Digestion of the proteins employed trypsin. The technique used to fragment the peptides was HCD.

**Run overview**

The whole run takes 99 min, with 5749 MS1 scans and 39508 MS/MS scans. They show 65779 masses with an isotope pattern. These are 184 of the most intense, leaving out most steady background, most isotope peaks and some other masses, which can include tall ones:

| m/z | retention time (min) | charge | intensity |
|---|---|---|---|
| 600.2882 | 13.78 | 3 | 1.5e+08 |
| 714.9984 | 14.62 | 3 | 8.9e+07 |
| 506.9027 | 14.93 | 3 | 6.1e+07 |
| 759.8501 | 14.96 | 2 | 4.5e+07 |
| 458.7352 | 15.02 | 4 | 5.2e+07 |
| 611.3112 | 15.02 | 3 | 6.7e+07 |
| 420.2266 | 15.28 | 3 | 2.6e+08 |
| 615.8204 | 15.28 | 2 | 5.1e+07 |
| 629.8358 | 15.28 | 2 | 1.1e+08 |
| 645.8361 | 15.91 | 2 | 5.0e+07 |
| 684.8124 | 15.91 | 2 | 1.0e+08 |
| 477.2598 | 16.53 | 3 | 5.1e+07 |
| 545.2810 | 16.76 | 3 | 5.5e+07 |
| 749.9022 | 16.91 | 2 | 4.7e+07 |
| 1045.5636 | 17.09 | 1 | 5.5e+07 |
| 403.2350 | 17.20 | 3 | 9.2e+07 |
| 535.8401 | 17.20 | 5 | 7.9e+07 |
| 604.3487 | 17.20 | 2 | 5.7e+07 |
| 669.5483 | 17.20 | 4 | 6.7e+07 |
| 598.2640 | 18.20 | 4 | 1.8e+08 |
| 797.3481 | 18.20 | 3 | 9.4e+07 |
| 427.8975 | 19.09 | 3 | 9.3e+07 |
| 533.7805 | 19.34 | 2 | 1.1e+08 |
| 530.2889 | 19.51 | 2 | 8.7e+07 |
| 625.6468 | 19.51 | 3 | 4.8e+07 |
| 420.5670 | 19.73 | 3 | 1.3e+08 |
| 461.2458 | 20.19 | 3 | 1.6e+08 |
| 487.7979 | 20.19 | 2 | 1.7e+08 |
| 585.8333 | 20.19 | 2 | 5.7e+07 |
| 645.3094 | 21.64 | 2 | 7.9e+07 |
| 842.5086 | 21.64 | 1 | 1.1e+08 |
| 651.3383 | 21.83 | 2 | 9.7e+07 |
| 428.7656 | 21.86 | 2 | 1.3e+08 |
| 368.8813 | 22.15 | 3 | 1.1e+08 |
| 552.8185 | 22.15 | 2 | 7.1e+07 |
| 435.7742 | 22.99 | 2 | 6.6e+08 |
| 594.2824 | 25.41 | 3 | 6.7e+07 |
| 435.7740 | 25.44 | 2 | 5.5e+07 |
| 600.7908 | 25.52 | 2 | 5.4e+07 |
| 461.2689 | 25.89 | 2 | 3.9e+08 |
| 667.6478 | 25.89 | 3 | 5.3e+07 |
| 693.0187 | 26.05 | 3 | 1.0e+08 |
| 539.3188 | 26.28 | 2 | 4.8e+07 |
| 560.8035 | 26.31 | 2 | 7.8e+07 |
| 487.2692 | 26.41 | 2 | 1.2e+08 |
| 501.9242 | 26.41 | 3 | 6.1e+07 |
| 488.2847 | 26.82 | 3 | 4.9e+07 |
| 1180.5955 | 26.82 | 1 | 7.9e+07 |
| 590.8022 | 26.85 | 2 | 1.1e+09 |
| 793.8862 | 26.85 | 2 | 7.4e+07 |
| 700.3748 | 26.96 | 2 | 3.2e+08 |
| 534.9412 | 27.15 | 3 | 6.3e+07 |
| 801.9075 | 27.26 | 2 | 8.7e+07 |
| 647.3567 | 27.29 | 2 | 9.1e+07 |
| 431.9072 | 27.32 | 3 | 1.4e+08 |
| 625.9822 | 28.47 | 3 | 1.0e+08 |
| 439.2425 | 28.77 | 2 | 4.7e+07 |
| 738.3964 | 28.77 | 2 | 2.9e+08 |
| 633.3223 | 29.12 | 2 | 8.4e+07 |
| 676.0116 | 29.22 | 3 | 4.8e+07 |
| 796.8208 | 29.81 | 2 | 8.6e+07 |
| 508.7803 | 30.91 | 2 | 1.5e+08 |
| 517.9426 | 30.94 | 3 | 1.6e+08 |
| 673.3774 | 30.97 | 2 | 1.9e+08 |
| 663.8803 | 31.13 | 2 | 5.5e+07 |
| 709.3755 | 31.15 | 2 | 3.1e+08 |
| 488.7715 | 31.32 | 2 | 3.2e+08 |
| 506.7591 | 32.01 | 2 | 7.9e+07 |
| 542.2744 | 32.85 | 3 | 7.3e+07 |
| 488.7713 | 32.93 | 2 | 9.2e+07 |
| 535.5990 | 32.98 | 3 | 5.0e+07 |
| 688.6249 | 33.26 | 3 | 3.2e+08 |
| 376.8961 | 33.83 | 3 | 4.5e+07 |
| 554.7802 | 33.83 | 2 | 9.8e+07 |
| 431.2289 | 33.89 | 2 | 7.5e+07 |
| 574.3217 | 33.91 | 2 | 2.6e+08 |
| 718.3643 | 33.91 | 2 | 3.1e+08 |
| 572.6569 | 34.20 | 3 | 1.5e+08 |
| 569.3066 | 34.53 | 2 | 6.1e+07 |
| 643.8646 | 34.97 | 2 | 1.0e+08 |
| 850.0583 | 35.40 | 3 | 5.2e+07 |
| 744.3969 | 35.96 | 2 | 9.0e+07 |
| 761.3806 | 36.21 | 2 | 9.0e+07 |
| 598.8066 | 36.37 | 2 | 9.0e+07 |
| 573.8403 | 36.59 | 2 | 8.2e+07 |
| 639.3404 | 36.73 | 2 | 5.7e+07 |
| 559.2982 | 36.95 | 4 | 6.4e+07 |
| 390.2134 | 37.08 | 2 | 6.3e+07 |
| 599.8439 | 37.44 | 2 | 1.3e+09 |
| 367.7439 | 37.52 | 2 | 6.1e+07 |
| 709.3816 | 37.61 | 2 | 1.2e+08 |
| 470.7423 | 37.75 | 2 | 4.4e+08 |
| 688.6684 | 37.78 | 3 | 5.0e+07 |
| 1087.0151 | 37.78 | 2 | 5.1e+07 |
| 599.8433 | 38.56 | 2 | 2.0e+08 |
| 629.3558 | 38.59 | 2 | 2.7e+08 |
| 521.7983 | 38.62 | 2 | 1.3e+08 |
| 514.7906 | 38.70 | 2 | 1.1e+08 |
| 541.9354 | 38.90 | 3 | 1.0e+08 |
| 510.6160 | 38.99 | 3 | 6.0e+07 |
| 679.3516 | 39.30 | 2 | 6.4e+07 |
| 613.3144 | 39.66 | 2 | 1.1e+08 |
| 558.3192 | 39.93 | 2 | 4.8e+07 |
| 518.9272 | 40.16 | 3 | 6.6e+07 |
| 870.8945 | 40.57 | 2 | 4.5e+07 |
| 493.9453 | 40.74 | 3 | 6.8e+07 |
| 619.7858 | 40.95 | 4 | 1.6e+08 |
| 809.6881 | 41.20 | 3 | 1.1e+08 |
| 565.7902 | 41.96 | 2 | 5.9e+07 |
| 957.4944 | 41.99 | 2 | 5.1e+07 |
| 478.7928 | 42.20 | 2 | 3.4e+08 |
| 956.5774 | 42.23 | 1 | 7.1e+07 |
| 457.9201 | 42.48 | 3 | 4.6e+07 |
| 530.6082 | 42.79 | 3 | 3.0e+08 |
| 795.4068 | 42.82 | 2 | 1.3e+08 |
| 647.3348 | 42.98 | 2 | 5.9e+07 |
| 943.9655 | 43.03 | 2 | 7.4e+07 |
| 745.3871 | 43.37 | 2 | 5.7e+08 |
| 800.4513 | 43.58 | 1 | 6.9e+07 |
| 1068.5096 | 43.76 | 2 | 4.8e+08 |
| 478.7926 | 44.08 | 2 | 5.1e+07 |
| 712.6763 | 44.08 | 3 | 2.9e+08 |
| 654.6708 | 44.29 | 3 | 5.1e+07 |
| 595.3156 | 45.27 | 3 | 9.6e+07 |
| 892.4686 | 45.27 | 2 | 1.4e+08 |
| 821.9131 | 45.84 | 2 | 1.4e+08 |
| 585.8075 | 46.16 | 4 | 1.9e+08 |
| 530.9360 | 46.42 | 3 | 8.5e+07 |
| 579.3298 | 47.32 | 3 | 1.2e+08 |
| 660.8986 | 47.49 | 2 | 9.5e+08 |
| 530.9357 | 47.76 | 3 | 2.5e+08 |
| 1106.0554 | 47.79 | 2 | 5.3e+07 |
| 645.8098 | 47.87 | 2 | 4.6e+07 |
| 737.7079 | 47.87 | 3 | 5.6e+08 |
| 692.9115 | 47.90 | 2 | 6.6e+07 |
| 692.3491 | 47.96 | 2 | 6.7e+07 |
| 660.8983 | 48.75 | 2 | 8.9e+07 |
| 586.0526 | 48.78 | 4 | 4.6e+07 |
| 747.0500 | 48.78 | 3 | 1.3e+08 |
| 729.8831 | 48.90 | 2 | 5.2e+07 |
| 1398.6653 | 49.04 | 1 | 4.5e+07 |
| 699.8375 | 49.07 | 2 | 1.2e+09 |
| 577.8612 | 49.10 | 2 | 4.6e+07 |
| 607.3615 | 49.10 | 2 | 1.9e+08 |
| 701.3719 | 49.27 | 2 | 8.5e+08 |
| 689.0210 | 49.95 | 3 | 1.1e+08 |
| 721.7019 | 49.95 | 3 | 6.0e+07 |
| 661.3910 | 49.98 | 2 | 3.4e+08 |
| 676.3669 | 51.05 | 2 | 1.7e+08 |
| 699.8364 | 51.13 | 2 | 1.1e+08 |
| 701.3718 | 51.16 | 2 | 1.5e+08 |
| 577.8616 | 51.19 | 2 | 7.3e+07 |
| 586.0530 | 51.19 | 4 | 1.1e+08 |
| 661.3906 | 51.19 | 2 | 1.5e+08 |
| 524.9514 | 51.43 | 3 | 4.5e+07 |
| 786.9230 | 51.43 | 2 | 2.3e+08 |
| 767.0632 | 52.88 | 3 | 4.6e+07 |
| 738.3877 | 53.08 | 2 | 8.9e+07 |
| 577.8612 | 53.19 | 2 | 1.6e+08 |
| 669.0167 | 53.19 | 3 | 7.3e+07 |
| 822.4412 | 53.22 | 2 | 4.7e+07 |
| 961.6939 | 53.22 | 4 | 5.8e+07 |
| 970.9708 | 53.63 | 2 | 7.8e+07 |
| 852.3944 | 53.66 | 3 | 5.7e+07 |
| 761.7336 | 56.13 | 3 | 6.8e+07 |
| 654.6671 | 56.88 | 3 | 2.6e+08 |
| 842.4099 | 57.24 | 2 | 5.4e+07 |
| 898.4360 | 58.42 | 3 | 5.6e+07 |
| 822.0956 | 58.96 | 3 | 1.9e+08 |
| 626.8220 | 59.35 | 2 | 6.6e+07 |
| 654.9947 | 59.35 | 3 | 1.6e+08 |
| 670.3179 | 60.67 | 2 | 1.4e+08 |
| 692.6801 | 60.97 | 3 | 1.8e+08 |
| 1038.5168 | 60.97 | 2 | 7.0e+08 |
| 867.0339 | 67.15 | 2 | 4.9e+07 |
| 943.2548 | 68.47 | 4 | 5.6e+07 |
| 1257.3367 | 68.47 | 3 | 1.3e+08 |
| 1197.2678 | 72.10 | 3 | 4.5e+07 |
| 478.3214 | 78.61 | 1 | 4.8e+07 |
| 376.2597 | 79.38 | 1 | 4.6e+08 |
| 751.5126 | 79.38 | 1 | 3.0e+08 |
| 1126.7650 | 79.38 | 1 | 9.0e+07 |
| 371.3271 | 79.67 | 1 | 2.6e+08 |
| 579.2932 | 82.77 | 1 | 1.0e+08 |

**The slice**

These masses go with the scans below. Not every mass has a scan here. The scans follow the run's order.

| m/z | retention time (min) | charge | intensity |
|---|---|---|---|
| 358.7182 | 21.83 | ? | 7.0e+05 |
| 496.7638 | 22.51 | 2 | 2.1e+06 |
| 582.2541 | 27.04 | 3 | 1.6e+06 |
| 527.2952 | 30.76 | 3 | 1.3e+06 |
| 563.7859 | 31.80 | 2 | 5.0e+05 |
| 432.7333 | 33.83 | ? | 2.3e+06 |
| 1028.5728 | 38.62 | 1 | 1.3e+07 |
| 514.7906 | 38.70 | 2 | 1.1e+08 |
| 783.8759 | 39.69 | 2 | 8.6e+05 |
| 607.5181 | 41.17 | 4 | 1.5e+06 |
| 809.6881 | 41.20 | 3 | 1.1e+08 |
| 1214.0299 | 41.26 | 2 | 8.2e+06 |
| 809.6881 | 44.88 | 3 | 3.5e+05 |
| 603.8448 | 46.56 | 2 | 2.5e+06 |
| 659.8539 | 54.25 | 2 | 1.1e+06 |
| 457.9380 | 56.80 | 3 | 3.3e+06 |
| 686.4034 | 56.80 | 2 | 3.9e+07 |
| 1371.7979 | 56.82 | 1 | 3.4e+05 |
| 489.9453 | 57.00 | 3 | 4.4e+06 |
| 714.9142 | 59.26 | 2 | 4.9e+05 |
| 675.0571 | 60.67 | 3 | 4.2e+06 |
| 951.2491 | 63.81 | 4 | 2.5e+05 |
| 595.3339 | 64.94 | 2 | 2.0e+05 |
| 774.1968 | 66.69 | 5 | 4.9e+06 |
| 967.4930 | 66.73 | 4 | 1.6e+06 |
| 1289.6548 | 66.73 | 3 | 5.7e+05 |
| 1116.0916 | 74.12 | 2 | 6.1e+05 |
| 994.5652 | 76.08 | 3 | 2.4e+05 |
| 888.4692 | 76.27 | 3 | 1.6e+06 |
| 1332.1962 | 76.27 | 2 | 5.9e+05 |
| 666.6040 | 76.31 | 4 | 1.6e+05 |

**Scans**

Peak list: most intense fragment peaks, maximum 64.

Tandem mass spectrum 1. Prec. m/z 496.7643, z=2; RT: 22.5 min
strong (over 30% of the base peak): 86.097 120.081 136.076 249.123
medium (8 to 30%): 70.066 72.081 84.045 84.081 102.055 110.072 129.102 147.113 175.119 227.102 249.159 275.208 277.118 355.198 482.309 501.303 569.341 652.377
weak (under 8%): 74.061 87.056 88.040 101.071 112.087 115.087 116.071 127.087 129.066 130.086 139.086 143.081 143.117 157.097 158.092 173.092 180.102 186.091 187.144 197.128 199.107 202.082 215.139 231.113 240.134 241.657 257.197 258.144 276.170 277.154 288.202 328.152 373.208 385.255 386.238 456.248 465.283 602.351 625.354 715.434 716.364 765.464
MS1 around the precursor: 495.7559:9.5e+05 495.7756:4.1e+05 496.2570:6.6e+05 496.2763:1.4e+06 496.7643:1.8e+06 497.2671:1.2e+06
Fragment assignments: y1 +R 175.12; y2 +I 288.20; y3 +P 385.26; y4 +P 482.31; y4(2+) 241.66; y5 +S 569.34; b2 +YL 277.15; y1-NH3 158.09; y4-NH3 465.28; y5-H2O(2+) 276.17; y6-CH4SO 652.38; y7-CH4SO 765.46; a2 249.16; immonium P 70.07; immonium L/I 86.10; immonium R-NH3 112.09; immonium Y 136.08
Best match: YLM[Oxidation]SPPIR (99%)

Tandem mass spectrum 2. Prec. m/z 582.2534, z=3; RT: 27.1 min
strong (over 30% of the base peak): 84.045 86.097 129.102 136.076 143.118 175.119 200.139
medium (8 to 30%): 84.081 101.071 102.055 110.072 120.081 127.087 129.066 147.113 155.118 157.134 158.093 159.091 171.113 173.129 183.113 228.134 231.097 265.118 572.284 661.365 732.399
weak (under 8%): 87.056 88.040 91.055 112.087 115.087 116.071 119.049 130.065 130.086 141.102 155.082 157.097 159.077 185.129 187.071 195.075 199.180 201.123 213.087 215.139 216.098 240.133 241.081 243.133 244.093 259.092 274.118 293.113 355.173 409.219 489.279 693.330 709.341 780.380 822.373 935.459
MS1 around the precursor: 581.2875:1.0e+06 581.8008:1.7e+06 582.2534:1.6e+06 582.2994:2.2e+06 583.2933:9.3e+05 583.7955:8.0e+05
Fragment assignments: y1 +R 175.12; y3 +AY 409.22; y4 +Y 572.28; y5 +H 709.34; y5(2+) 355.17; y6 +A 780.38; b2 +EE 259.09; y1-NH3 158.09; b2-H2O 241.08; a1 102.06; a2 231.10; immonium E-H2O 84.05; immonium H 110.07; immonium R-NH3 112.09; immonium Y 136.08
Best match: EEYEGVEEAHYAYR (90%)
Apparently also in the isolation window: GADWATASGAVR, 2+, precursor 581.29. Ions: b2 129.07; b3 244.09; y5 489.28; y7 661.37; y8 732.40

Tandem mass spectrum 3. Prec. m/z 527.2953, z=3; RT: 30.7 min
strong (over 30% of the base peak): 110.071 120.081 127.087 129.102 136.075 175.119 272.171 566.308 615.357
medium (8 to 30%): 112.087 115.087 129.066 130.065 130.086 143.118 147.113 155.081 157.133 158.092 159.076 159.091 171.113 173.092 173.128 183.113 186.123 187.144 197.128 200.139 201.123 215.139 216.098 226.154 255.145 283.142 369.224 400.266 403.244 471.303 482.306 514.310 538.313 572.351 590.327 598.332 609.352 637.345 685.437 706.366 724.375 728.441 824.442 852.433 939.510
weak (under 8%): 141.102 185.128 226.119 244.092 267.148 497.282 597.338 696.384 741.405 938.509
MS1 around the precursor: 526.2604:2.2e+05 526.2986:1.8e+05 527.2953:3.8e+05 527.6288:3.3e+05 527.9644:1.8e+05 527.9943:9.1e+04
Fragment assignments: y1 +R 175.12; y2 +P 272.17; y4 +AK[Carbamyl] 514.31; y5 +T 615.36; y6 +L 728.44; b3 +RVF 403.24; b4 +Y 566.31; b5 +A 637.35; b6 +S 724.38; b7 +Q 852.43; y1-NH3 158.09; y2-NH3 255.15; y4-NH3 497.28; y5-NH3 598.33; b2-NH3(2+) 120.08; b6-H2O 706.37; a4 538.31; a5 609.35; a6 696.38; a7 824.44; int TA-H2O 155.08; int AS 159.08; int TA 173.09; int LT-CO 187.14; int LT-H2O 197.13; int LT 215.14; int SQ 216.10; immonium R-NH3 112.09; immonium Y 136.08
Best match: RVFYASQLTAK[Carbamyl]PR (40%); else RVFYASQITAK[Carbamyl]PR (40%); else other (20%)
I/L variants: identical fragment masses.

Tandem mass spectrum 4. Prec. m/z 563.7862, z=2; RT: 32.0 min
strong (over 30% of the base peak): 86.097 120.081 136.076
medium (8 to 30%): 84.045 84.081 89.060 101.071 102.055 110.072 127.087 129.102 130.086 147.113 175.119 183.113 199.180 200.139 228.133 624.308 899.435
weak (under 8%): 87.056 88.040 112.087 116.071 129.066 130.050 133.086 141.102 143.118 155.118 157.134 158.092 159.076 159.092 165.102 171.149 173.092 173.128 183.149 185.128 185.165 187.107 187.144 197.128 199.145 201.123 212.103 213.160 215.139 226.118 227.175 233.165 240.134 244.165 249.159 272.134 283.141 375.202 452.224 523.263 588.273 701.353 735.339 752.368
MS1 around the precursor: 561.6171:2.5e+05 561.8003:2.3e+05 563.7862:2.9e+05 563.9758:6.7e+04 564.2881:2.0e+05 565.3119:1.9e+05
Fragment assignments: y1 +R 175.12; y3 +YN 452.22; y4 +A 523.26; y5 +T 624.31; y6 +Q 752.37; y7 +F 899.44; b2 +NL 228.13; b3 +F 375.20; y1-NH3 158.09; y2-NH3 272.13; y6-NH3 735.34; a1 87.06; a2 200.14; int TA 173.09; immonium Q-NH3 84.05; immonium L/I 86.10; immonium Q 101.07; immonium R-NH3 112.09; immonium F 120.08; immonium Y 136.08
Best match: NLFQTAYNR (99%)

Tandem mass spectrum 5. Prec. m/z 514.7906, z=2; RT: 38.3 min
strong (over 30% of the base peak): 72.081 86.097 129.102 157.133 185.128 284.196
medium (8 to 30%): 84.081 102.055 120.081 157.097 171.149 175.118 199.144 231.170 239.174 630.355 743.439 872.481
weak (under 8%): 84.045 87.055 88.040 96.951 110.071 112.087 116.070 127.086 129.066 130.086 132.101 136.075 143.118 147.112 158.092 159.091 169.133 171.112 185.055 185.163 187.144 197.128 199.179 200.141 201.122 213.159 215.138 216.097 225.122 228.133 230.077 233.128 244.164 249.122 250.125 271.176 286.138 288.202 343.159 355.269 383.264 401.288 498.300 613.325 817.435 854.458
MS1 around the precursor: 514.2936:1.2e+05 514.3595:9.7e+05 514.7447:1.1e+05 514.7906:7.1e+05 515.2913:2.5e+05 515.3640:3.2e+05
Fragment assignments: y1 +R 175.12; y2 +I 288.20; y3 +I 401.29; y5 +DN 630.36; y6 +L 743.44; y7 +E 872.48; b2 +GV 157.10; b3 +E 286.14; b8 854.46; y1-NH3 158.09; y2-NH3 271.18; y4-NH3 498.30; y5-NH3 613.33; a2 129.10; int NI 228.13; int DN 230.08; int LDN 343.16; immonium V 72.08; immonium E-H2O 84.05; immonium L/I 86.10; immonium N 87.06; immonium D 88.04; immonium E 102.06; immonium R-NH3 112.09
Best match: GVELDNIIR (95%)

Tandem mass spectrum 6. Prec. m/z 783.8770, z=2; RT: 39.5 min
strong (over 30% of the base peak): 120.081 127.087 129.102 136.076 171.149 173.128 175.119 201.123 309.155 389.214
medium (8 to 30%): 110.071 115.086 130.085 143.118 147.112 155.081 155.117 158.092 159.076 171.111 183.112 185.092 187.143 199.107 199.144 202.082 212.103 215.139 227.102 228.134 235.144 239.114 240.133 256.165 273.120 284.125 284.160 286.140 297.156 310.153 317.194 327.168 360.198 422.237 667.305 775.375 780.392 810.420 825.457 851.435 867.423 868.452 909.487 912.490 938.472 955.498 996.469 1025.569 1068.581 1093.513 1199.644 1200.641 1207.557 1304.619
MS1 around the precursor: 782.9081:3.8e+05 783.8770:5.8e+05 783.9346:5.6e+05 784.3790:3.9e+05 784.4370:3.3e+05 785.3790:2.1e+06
Fragment assignments: y1 +R 175.12; y3 +VD 389.21; y5 +YD 667.31; y6 +I 780.39; y7 +S 867.42; y8 +E 996.47; y9 +P 1093.51; y11 +GG 1207.56; y12 +P 1304.62; b3 +YVP 360.20; y1-NH3 158.09; y2-NH3 273.12; a2 235.14; prec-NH3(2+) 775.38; int PGG 212.10; int GPE 284.13; int PGGP 309.16; immonium Y 136.08
Best match: YVPGGPESIYDVDR (99%)

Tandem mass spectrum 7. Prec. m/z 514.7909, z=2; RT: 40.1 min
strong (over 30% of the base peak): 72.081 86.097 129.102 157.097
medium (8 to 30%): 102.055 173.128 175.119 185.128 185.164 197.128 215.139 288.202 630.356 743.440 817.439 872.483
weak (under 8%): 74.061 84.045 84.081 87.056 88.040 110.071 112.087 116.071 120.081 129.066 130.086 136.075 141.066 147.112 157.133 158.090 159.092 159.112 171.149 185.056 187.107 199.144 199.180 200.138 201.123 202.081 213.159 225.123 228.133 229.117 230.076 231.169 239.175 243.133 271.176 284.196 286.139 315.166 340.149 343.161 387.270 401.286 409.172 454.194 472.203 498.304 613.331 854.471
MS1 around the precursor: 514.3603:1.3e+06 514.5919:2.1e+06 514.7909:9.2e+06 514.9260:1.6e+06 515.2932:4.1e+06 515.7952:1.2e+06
The same precursor as scan 5, but 2 min later. Recurring here: scan 5's b2, b3, y1, y2, y3, y5, y6 and y7.
Fragment assignments: y1 +R 175.12; y2 +I 288.20; y3 +I 401.29; y5 +DN 630.36; y6 +L 743.44; y7 +E 872.48; b2 +GV 157.10; b3 +E 286.14; y1-NH3 158.09; y2-NH3 271.18; y4-NH3 498.30; y5-NH3 613.33; a2 129.10; int NI-CO 200.14; int VE-CO 201.12; int DN-CO 202.08; int EL-CO 215.14; int EL-H2O 225.12; int NI 228.13; int VE 229.12; int DN 230.08; int EL 243.13; int LDN 343.16; int ELDN 472.20; immonium V 72.08; immonium E-H2O 84.05; immonium L/I 86.10; immonium N 87.06; immonium D 88.04; immonium E 102.06; immonium R-NH3 112.09
Best match: GVELDNIIR (95%)

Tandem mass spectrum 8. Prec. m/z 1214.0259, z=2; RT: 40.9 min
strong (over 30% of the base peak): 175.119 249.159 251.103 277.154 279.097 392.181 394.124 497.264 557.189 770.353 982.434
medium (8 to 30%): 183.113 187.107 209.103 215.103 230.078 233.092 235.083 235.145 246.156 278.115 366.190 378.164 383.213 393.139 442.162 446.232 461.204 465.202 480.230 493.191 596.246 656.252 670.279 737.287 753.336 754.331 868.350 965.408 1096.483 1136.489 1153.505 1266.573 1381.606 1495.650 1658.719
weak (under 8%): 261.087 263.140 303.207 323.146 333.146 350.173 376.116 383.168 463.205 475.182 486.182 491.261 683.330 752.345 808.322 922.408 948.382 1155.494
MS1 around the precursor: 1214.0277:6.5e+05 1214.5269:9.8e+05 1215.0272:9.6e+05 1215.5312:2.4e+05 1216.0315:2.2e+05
Fragment assignments: y1 +R 175.12; y2 +A 246.16; y3 +H 383.21; y4 +N 497.26; y6 +GE 683.33; y7 +S 770.35; y9 +PD 982.43; y10 +N 1096.48; y11 +G 1153.51; y12 +L 1266.57; y13 +D 1381.61; y14 +N 1495.65; y15 +Y 1658.72; b2 +IY 277.15; b3 +D 392.18; b5 +YD 670.28; y3-NH3 366.19; y4-NH3 480.23; y7-H2O 752.35; y7-NH3 753.34; y8-NH3 868.35; y9-NH3 965.41; y11-NH3 1136.49; a2 249.16; int DV-CO 187.11; int HA 209.10; int DV 215.10; int ND 230.08; int VY-CO 235.15; int YD-CO 251.10; int VY 263.14; int YN 278.12; int YD 279.10; int NHA 323.15; int YDV 378.16; int YND 393.14; int DYD 394.12; int YDY 442.16; int PDSGE 486.18; int DYDV 493.19; int YDYD 557.19
Best match: IYDYDVYNDLGNPDSGENHAR (99%)

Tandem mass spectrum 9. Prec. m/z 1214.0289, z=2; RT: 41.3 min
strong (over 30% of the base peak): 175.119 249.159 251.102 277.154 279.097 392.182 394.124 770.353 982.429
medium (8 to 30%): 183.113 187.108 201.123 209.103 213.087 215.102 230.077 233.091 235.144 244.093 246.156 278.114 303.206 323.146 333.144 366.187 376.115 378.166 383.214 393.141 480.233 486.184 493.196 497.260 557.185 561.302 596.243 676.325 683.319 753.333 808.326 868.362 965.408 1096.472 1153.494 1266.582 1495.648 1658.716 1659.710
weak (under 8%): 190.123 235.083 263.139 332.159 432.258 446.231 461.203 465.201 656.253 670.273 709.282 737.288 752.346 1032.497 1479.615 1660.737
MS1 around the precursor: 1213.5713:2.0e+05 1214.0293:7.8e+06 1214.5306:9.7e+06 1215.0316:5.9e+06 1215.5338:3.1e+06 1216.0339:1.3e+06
Same precursor as scan 8 and at about the same time. Recurring here: that scan's y6, y7, y9, y10, y11, y12, y14 and y15.
Fragment assignments: y1 +R 175.12; y2 +A 246.16; y3 +H 383.21; y4 +N 497.26; y6 +GE 683.32; y7 +S 770.35; y9 +PD 982.43; y10 +N 1096.47; y11 +G 1153.49; y12 +L 1266.58; y14 +ND 1495.65; y15 +Y 1658.72; b2 +IY 277.15; b3 +D 392.18; b5 +YD 670.27; y3-NH3 366.19; y4-NH3 480.23; y7-H2O 752.35; y7-NH3 753.33; y8-NH3 868.36; y9-NH3 965.41; a2 249.16; int DV-CO 187.11; int HA 209.10; int PD 213.09; int DV 215.10; int ND 230.08; int VY-CO 235.14; int EN 244.09; int YD-CO 251.10; int VY 263.14; int YN 278.11; int YD 279.10; int NHA 323.15; int YDV 378.17; int YND 393.14; int DYD 394.12; int PDSGE 486.18; int YDYD 557.19; y15 isotope 1659.71
Best match: IYDYDVYNDLGNPDSGENHAR (99%)

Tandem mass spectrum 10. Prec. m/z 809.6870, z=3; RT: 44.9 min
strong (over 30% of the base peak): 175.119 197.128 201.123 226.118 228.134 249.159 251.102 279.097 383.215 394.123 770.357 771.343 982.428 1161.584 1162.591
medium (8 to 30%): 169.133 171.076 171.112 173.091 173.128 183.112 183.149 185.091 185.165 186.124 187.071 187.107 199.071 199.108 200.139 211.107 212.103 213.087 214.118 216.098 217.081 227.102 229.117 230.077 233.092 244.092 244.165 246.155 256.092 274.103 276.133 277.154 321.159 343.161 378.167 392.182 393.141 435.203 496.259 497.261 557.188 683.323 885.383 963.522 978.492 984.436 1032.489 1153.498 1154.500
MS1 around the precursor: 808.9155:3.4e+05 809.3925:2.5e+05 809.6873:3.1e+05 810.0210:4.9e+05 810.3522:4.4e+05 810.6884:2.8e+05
Same neutral mass as scan 8, in a different charge state, but 4 min later. The peaks in common include that scan's y1, y2, y3, y4, y6, y7, y9 and y11.
Fragment assignments: y1 +R 175.12; y2 +A 246.16; y3 +H 383.22; y4 +N 497.26; y6 +GE 683.32; y7 +S 770.36; y8 +D 885.38; y9 +P 982.43; y11 +GN 1153.50; b2 +IY 277.15; b3 +D 392.18; a2 249.16; int SGE-H2O 256.09; int SGE 274.10; int NDL 343.16; int YDV 378.17; int YND 393.14; int DYD 394.12; int YDYD 557.19; y11 isotope 1154.50
Best match: IYDYDVYNDLGNPDSGENHAR (99%)

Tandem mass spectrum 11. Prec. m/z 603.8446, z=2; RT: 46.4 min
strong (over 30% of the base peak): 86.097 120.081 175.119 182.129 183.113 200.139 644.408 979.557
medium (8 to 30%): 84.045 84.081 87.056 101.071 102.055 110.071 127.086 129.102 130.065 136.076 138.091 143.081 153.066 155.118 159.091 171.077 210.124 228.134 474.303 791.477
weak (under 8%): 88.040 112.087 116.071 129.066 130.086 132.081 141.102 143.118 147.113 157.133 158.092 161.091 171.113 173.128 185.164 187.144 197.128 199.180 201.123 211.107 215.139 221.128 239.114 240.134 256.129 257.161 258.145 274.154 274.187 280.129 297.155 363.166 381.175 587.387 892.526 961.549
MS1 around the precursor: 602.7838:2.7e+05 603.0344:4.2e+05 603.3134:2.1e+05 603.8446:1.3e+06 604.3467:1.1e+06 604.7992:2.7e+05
Fragment assignments: y1 +R 175.12; y2 +V 274.19; y4 +SL 474.30; y5 +L 587.39; y6 +G 644.41; y7 +F 791.48; y8 +T 892.53; y9 +S 979.56; b2 +QV 228.13; y1-NH3 158.09; y2-NH3 257.16; y9-H2O 961.55; b2-H2O 210.12; b2-NH3 211.11; b3-H2O 297.16; a1 101.07; a2 200.14; int GL-CO 143.12; int GL 171.11; int LS-CO 173.13; int LS-H2O 183.11; int LS 201.12; int GLS-H2O 240.13; int GLS 258.15; immonium Q-NH3 84.05; immonium L/I 86.10; immonium R-NH3 112.09; immonium F 120.08
Best match: QVSTFGLSLVR (99%)

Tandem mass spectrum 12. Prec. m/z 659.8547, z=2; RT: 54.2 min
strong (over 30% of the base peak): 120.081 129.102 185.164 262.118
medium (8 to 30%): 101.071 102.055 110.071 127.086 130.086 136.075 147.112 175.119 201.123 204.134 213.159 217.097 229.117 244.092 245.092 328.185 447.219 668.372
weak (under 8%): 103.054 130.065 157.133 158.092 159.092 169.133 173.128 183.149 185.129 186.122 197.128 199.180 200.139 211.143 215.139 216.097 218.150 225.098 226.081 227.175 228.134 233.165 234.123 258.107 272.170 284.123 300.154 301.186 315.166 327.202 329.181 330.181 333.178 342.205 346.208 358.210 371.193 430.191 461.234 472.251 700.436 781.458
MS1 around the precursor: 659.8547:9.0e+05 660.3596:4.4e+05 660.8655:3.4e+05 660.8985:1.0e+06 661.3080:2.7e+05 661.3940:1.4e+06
Fragment assignments: y1 +K 147.11; y2 +A 218.15; y3 +Q 346.21; y4 +D 461.23; b2 +FN 262.12; y1-H2O 129.10; y1-NH3 130.09; y2-H2O 200.14; y2-NH3 201.12; y3-NH3 329.18; b2-NH3 245.09; a2 234.12; int AAD 258.11; int ADL 300.15; int IAAD 371.19; immonium Q 101.07; immonium F 120.08
Best match: FNIAADLIDQAK (90%)

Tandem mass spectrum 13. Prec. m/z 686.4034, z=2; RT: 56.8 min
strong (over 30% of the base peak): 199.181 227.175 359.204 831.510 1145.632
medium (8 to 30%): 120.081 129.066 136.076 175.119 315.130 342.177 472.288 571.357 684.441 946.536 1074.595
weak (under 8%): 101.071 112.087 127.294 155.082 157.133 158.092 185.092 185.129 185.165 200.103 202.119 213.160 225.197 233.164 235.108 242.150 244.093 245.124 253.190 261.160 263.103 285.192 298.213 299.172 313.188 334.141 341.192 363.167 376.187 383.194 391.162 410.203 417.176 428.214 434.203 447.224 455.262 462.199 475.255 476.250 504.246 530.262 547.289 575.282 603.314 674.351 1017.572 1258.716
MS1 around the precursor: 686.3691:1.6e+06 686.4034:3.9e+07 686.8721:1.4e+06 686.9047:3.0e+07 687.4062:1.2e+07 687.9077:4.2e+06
Fragment assignments: y1 +R 175.12; y3 +PS 359.20; y4 +I 472.29; y5 +V 571.36; y6 +I 684.44; y7 +F 831.51; y8 +D 946.54; y9 +A 1017.57; y10 +G 1074.60; y11 +A 1145.63; y12 +I 1258.72; b2 +II 227.18; b3 +A 298.21; y1-NH3 158.09; y2-NH3 245.12; y3-H2O 341.19; y3-NH3 342.18; y4-NH3 455.26; a2 199.18; int AG-CO 101.07; int AG 129.07; int IA-CO 157.13; int PS 185.09; int IA 185.13; int IV-CO 185.17; int AGA 200.10; int IV 213.16; int FI-CO 233.16; int DF-CO 235.11; int IAG 242.15; int GAD 244.09; int FI 261.16; int DF 263.10; int IAGA 313.19; int AGAD 315.13; int ADF 334.14; int DFI 376.19; int GADF 391.16; int ADFI 447.22; int DFIV 475.26; immonium R-NH3 112.09; immonium F 120.08
Best match: IIAGADFIVIPSR (99%)

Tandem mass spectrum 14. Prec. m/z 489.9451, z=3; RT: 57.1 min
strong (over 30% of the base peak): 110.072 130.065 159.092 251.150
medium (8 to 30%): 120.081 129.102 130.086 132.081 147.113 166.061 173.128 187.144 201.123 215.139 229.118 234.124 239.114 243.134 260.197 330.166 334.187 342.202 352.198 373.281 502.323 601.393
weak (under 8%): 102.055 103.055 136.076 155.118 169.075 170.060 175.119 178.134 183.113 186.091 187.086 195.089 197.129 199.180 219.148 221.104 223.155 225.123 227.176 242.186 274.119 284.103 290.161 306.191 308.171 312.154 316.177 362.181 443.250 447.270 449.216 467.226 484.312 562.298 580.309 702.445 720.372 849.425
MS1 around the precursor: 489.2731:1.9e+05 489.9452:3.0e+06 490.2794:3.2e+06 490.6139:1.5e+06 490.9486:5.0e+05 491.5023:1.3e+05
Fragment assignments: y1 +K 147.11; y2 +L 260.20; y3 +L 373.28; y3(2+) 187.14; y4 +E 502.32; y5 +V 601.39; y6 +T 702.45; b2 +IH 251.15; b3 +T 352.20; b5 +ID 580.31; y1-H2O 129.10; y1-NH3 130.09; y2-H2O 242.19; y4-H2O 484.31; b3-H2O 334.19; b4-H2O 447.27; b5-H2O 562.30; b7-H2O 849.43; a2 223.16; int TV-CO 173.13; int TV-H2O 183.11; int TI-H2O 197.13; int LL-CO 199.18; int TV 201.12; int TI 215.14; int HT-H2O 221.10; int EL-H2O 225.12; int LL 227.18; int ID 229.12; int HT 239.11; int EL 243.13; int TID-H2O 312.15; int TID 330.17; int VEL 342.20; int TVEL 443.25; int HTID 467.23; immonium E 102.06; immonium H 110.07; immonium W 159.09
Best match: IHTIDWTVELLK (99%)

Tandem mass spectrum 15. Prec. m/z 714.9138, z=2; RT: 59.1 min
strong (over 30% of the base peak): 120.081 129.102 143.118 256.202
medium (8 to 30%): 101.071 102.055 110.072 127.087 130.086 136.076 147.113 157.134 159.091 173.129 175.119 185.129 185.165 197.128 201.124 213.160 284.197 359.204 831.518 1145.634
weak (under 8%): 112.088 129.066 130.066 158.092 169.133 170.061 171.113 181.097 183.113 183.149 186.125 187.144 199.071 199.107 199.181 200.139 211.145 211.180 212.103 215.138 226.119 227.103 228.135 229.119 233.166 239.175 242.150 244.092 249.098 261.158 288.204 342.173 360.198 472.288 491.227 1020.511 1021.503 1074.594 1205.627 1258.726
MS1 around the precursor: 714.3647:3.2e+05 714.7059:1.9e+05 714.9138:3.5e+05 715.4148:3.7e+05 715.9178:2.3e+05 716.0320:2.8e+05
Compared with scan 13, the neutral mass is about 57.02 Da heavier. Shared peaks include that scan's y1, y3, y4, y7, y10, y11 and y12. Shifted by that mass: scan 13's b2 to 284.20.
Fragment assignments: y1 +R 175.12; y3 +PS 359.20; y4 +I 472.29; y7 +FIV 831.52; y10 +GAD 1074.59; y11 +A 1145.63; y12 +I 1258.73; b1 +[Carbamidomethyl]-I 171.11; b2 +I 284.20; y1-NH3 158.09; y3-NH3 342.17; a1 143.12; a2 256.20; int AG-CO 101.07; int AG 129.07; int IA-CO 157.13; int IP-CO 183.15; int IA 185.13; int IV-CO 185.17; int IP 211.15; int IV 213.16; int FI-CO 233.17; int IAG 242.15; int GAD 244.09; int FI 261.16; immonium R-NH3 112.09; immonium F 120.08
Best match: [Carbamidomethyl]-IIAGADFIVIPSR (85%); else other (15%)

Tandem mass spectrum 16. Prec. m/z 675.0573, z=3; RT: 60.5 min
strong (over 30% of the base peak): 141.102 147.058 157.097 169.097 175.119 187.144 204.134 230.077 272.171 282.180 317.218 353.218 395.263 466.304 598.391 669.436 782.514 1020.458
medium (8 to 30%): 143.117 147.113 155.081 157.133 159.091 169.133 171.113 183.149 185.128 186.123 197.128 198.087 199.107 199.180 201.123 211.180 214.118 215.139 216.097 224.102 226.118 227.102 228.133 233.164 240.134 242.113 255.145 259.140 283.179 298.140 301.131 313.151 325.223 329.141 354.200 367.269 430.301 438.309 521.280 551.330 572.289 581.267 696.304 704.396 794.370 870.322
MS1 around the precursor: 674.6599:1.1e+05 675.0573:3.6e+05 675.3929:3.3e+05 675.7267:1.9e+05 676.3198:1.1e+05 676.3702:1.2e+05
Fragment assignments: y1 +K 147.11; y2 +G 204.13; y3 +I 317.22; y4 +L 430.30; y6 +PA 598.39; y8 +IA 782.51; b2 +GV 157.10; y2-H2O 186.12; b3-H2O 226.12; int APA 240.13; int IAP 282.18; int IAPA 353.22; int IIAP 395.26
Best match: GVSK[Carbamyl]AVDNVNTIIAPALIGK (40%); else other (60%)

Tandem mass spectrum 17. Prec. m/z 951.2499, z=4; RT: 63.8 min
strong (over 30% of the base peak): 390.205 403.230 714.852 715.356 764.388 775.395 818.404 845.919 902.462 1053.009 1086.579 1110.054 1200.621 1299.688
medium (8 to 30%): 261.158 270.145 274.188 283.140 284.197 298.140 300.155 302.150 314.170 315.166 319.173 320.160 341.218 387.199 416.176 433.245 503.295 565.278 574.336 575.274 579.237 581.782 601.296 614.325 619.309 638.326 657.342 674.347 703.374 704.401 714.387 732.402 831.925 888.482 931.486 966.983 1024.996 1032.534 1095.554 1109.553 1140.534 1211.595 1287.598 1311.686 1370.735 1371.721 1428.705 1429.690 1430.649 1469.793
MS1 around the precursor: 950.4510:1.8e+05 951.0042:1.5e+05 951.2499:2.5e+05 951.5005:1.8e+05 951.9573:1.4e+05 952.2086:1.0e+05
Fragment assignments: y2 +VR 274.19; y3 +E 403.23; y5 +GD 575.27; y6 +V 674.35; y7 +T 775.40; y8 +I 888.48; y10 +PT 1086.58; y11 +N 1200.62; y12 +V 1299.69; y13 +A 1370.74; y14 +V 1469.79; b4 315.17; b11(2+) 565.28; b13(2+) +IA 657.34; b14 +D 1428.71; b14(2+) 714.85; b15(2+) +V 764.39; b16(2+) +Y 845.92; b17(2+) +I 902.46; b18(2+) +E 966.98; b20(2+) +DG 1053.01; b21(2+) +L 1109.55; int GLI 284.20; int IAD 300.16; b14(2+) isotope 715.36; b21(2+) isotope 1110.05
Best match: GGTVVNAHHQQIADVYIEDGLIVAVNPTITVGDEVR at M+2 (99%)

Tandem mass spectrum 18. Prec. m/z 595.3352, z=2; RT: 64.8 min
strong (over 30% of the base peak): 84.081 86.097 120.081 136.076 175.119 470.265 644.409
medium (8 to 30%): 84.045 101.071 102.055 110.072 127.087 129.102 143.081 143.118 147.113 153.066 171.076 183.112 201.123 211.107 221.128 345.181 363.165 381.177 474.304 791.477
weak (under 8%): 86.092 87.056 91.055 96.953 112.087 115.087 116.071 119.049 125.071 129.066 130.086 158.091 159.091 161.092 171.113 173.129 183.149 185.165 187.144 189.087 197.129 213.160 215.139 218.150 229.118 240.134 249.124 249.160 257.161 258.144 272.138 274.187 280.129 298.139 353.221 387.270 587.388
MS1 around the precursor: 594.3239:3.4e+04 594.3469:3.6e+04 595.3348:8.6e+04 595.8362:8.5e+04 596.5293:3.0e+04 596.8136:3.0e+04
Relative to scan 11, this peptide measures about 17.02 Da lighter. Shared peaks include scan 11's y1, y2, y4, y5, y6 and y7.
Fragment assignments: y1 +R 175.12; y2 +V 274.19; y3 +L 387.27; y4 +S 474.30; y5 +L 587.39; y6 +G 644.41; y7 +F 791.48; b2 +[Gln->pyro-Glu]-QV 211.11; b3 +S 298.14; y1-NH3 158.09; y2-NH3 257.16; b3-H2O 280.13; b4-H2O 381.18; a1 84.05; a2 183.11; int GL-CO 143.12; int ST-CO 161.09; int ST-H2O 171.08; int GL 171.11; int LS-CO 173.13; int LV-CO 185.17; int ST 189.09; int LS 201.12; int LV 213.16; int TF-CO 221.13; int GLS-H2O 240.13; int TF 249.12; int GLS 258.14; immonium L/I 86.10; immonium Q 101.07; immonium R-NH3 112.09; immonium F 120.08
Best match: [Gln->pyro-Glu]-QVSTFGLSLVR (99%)

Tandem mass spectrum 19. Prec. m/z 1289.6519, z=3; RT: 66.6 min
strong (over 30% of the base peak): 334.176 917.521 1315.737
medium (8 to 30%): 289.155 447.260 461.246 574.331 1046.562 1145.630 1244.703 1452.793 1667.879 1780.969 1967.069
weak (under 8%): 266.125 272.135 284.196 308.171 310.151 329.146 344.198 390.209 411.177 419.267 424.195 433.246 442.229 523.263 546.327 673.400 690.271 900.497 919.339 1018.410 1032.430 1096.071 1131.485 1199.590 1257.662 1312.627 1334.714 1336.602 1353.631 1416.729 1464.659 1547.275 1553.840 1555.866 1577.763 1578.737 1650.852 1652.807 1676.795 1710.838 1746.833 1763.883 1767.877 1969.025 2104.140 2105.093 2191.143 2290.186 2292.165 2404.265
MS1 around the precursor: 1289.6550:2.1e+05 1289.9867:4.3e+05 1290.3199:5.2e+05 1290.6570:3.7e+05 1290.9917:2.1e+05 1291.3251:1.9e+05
Fragment assignments: y3 +TNR 390.21; y4 +A 461.25; y5 +I 574.33; y6 +V 673.40; y8 +PF 917.52; y9 +E 1046.56; y10 +V 1145.63; y11 +V 1244.70; y12 +A 1315.74; y13 +H 1452.79; y14 +T 1553.84; y15 +N 1667.88; y16 +L 1780.97; y29(2+) 1710.84; b3 +AYV 334.18; b4 +I 447.26; b5 +V 546.33; y2-NH3 272.14; y8-NH3 900.50; y15-NH3 1650.85; y28-NH3(2+) 1652.81; a4 419.27; int HQ 266.13; int VIA 284.20; int HAV 308.17; int THA 310.15; int VND 329.15; int PFV 344.20; int NTHA 424.20; int IVND 442.23
Best match: AYVIVNDSC[Carbamidomethyl]YHQLVTHWLNTHAVVEPFVIATNR (99%)

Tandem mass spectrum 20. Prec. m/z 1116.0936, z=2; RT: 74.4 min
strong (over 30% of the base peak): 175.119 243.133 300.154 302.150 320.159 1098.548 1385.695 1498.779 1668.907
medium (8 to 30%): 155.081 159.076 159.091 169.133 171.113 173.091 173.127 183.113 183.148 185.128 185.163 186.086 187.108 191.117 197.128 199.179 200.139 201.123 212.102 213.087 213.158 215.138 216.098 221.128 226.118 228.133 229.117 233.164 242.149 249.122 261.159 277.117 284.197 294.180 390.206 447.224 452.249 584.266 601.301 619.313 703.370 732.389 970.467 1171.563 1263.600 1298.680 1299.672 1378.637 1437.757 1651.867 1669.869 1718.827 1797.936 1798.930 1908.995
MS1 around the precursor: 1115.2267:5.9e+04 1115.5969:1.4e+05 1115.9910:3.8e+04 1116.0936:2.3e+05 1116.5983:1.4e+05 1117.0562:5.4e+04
Fragment assignments: -
Best match: unknown

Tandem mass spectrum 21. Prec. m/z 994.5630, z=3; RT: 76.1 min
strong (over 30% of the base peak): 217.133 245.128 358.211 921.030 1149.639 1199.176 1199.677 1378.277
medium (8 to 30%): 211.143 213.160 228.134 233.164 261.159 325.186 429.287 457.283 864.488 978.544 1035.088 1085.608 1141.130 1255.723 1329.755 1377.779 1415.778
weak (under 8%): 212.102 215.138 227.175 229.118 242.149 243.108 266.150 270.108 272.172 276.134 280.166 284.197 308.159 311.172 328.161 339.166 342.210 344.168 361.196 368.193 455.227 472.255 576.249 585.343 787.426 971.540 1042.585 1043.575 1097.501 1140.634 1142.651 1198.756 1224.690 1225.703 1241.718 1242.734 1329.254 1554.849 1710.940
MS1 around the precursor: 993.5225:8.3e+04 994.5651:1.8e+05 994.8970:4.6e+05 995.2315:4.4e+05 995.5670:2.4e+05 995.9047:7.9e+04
Fragment assignments: y2 +WR 361.20; y6 787.43; y8 +AL 971.54; y9 +A 1042.59; y15(2+) 864.49; y17(2+) +DI 978.54; y18(2+) +L 1035.09; y19(2+) +T 1085.61; y20(2+) +Q 1149.64; y21(2+) +V 1199.18; y22(2+) +L 1255.72; y23(2+) +F 1329.25; y24(2+) +P 1377.78; b2 +NL 228.13; b3 +P 325.19; b4 +F 472.26; b5 +L 585.34; b16(2+) 921.03; y2-NH3 344.17; y15-NH3 1710.94; y20-H2O(2+) 1140.63; y20-NH3(2+) 1141.13; b3-NH3 308.16; b4-NH3 455.23; int VAA 242.15; int IGI 284.20; int VNN 328.16; int LPF 358.21; int PFLV 457.28; y21(2+) isotope 1199.68; y23(2+) isotope 1329.76; y24(2+) isotope 1378.28
Best match: NLPFLVQTLDIGIRPYVAALVNNVWR (99%)

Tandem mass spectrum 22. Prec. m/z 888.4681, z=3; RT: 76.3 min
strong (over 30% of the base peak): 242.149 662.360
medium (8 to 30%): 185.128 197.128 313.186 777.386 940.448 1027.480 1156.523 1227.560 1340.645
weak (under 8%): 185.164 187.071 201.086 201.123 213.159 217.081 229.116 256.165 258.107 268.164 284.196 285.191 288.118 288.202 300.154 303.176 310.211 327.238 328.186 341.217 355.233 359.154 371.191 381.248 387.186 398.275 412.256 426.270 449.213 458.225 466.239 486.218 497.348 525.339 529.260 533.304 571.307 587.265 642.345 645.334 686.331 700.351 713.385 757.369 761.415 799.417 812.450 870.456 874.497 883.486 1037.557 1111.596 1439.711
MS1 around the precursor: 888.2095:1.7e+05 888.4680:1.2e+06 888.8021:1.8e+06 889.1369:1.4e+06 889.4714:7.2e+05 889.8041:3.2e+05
Fragment assignments: y3 +GAR 303.18; y4 +Y 466.24; y6 +PV 662.36; y7 +D 777.39; y8 +Y 940.45; y9 +S 1027.48; y10 +E 1156.52; y11 +A 1227.56; y12 +L 1340.65; y13 +V 1439.71; b3 +GIA 242.15; b4 +L 355.23; b5 +A 426.27; b6 +V 525.34; b9 +TDA 812.45; b10 +A 883.49; b12 +LD 1111.60; y4-NH3 449.21; y6-NH3 645.33; a4 327.24; a5 398.28; int IA 185.13; int LV-CO 185.16; int DA 187.07; int PV 197.13; int AE 201.09; int VT 201.12; int LV 213.16; int TD 217.08; int LD 229.12; int ALA 256.17; int DAA 258.11; int LAV 284.20; int TDA 288.12; int ALD 300.15; int DLV 328.19; int TDAA 359.15; int DAAL 371.19; int AVTD 387.19
Best match: GIALAVTDAALDLVLAESYDPVYGAR (99%)

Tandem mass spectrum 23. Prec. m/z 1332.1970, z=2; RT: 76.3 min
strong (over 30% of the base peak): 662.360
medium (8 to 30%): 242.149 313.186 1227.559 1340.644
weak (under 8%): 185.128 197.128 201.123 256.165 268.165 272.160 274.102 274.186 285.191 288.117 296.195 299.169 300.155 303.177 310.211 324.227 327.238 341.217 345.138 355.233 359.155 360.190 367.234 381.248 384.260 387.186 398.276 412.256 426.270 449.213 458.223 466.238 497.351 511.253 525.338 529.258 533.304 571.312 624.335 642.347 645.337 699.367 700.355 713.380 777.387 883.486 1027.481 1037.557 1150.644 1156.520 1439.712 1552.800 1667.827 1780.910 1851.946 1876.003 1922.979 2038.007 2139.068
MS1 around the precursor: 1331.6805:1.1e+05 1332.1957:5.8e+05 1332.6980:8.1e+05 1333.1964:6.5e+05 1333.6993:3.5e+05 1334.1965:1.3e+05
The same neutral mass as scan 22, in a different charge state and at about the same time. Shared peaks include that scan's y4, y6, y7, y9, y10, y11, y12 and y13.
Fragment assignments: y3 +GAR 303.18; y4 +Y 466.24; y6 +PV 662.36; y7 +D 777.39; y9 +SY 1027.48; y10 +E 1156.52; y11 +A 1227.56; y12 +L 1340.64; y13 +V 1439.71; y14 +L 1552.80; y15 +D 1667.83; y16 +L 1780.91; y17 +A 1851.95; y18 +A 1922.98; y19 +D 2038.01; y20 +T 2139.07; b3 +GIA 242.15; b4 +L 355.23; b5 +A 426.27; b6 +V 525.34; b10 883.49; y4-NH3 449.21; y6-NH3 645.34; a4 327.24; a5 398.28; int IA 185.13; int PV 197.13; int VT 201.12; int ALA 256.17; int AVT 272.16; int TDA 288.12; int ALD 300.16; int TDAA 359.16; int PVY 360.19; int AVTD 387.19
Best match: GIALAVTDAALDLVLAESYDPVYGAR (99%)

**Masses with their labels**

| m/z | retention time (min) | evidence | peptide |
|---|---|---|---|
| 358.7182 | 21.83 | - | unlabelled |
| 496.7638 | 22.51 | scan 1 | YLM[Oxidation]SPPIR |
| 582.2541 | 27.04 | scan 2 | EEYEGVEEAHYAYR |
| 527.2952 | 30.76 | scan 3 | RVFYASQLTAK[Carbamyl]PR (I or L uncertain) |
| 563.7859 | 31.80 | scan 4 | NLFQTAYNR |
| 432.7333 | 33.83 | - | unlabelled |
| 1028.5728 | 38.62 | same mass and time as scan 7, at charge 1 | GVELDNIIR |
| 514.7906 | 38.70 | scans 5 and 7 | GVELDNIIR |
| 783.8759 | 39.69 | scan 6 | YVPGGPESIYDVDR |
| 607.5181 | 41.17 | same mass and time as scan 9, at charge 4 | IYDYDVYNDLGNPDSGENHAR |
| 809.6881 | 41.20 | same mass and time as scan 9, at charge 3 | IYDYDVYNDLGNPDSGENHAR |
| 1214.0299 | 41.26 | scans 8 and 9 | IYDYDVYNDLGNPDSGENHAR |
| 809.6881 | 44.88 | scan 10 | IYDYDVYNDLGNPDSGENHAR |
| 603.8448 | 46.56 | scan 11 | QVSTFGLSLVR |
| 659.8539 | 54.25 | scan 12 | FNIAADLIDQAK |
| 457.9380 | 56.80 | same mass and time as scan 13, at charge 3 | IIAGADFIVIPSR |
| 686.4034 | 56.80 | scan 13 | IIAGADFIVIPSR |
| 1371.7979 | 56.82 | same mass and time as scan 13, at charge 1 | IIAGADFIVIPSR |
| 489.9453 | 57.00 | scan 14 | IHTIDWTVELLK |
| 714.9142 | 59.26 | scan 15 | [Carbamidomethyl]-IIAGADFIVIPSR |
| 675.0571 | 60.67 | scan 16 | GVSK[Carbamyl]AVDNVNTIIAPALIGK (only a guess) |
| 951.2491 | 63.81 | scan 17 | GGTVVNAHHQQIADVYIEDGLIVAVNPTITVGDEVR at M+2 |
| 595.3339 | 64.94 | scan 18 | [Gln->pyro-Glu]-QVSTFGLSLVR |
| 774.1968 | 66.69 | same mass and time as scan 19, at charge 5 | AYVIVNDSC[Carbamidomethyl]YHQLVTHWLNTHAVVEPFVIATNR |
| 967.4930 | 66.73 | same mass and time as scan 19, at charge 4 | AYVIVNDSC[Carbamidomethyl]YHQLVTHWLNTHAVVEPFVIATNR |
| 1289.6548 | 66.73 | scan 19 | AYVIVNDSC[Carbamidomethyl]YHQLVTHWLNTHAVVEPFVIATNR |
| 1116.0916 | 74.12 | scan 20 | unlabelled |
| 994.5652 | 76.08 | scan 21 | NLPFLVQTLDIGIRPYVAALVNNVWR |
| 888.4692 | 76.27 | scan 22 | GIALAVTDAALDLVLAESYDPVYGAR |
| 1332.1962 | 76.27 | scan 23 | GIALAVTDAALDLVLAESYDPVYGAR |
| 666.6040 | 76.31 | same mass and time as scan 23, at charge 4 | GIALAVTDAALDLVLAESYDPVYGAR |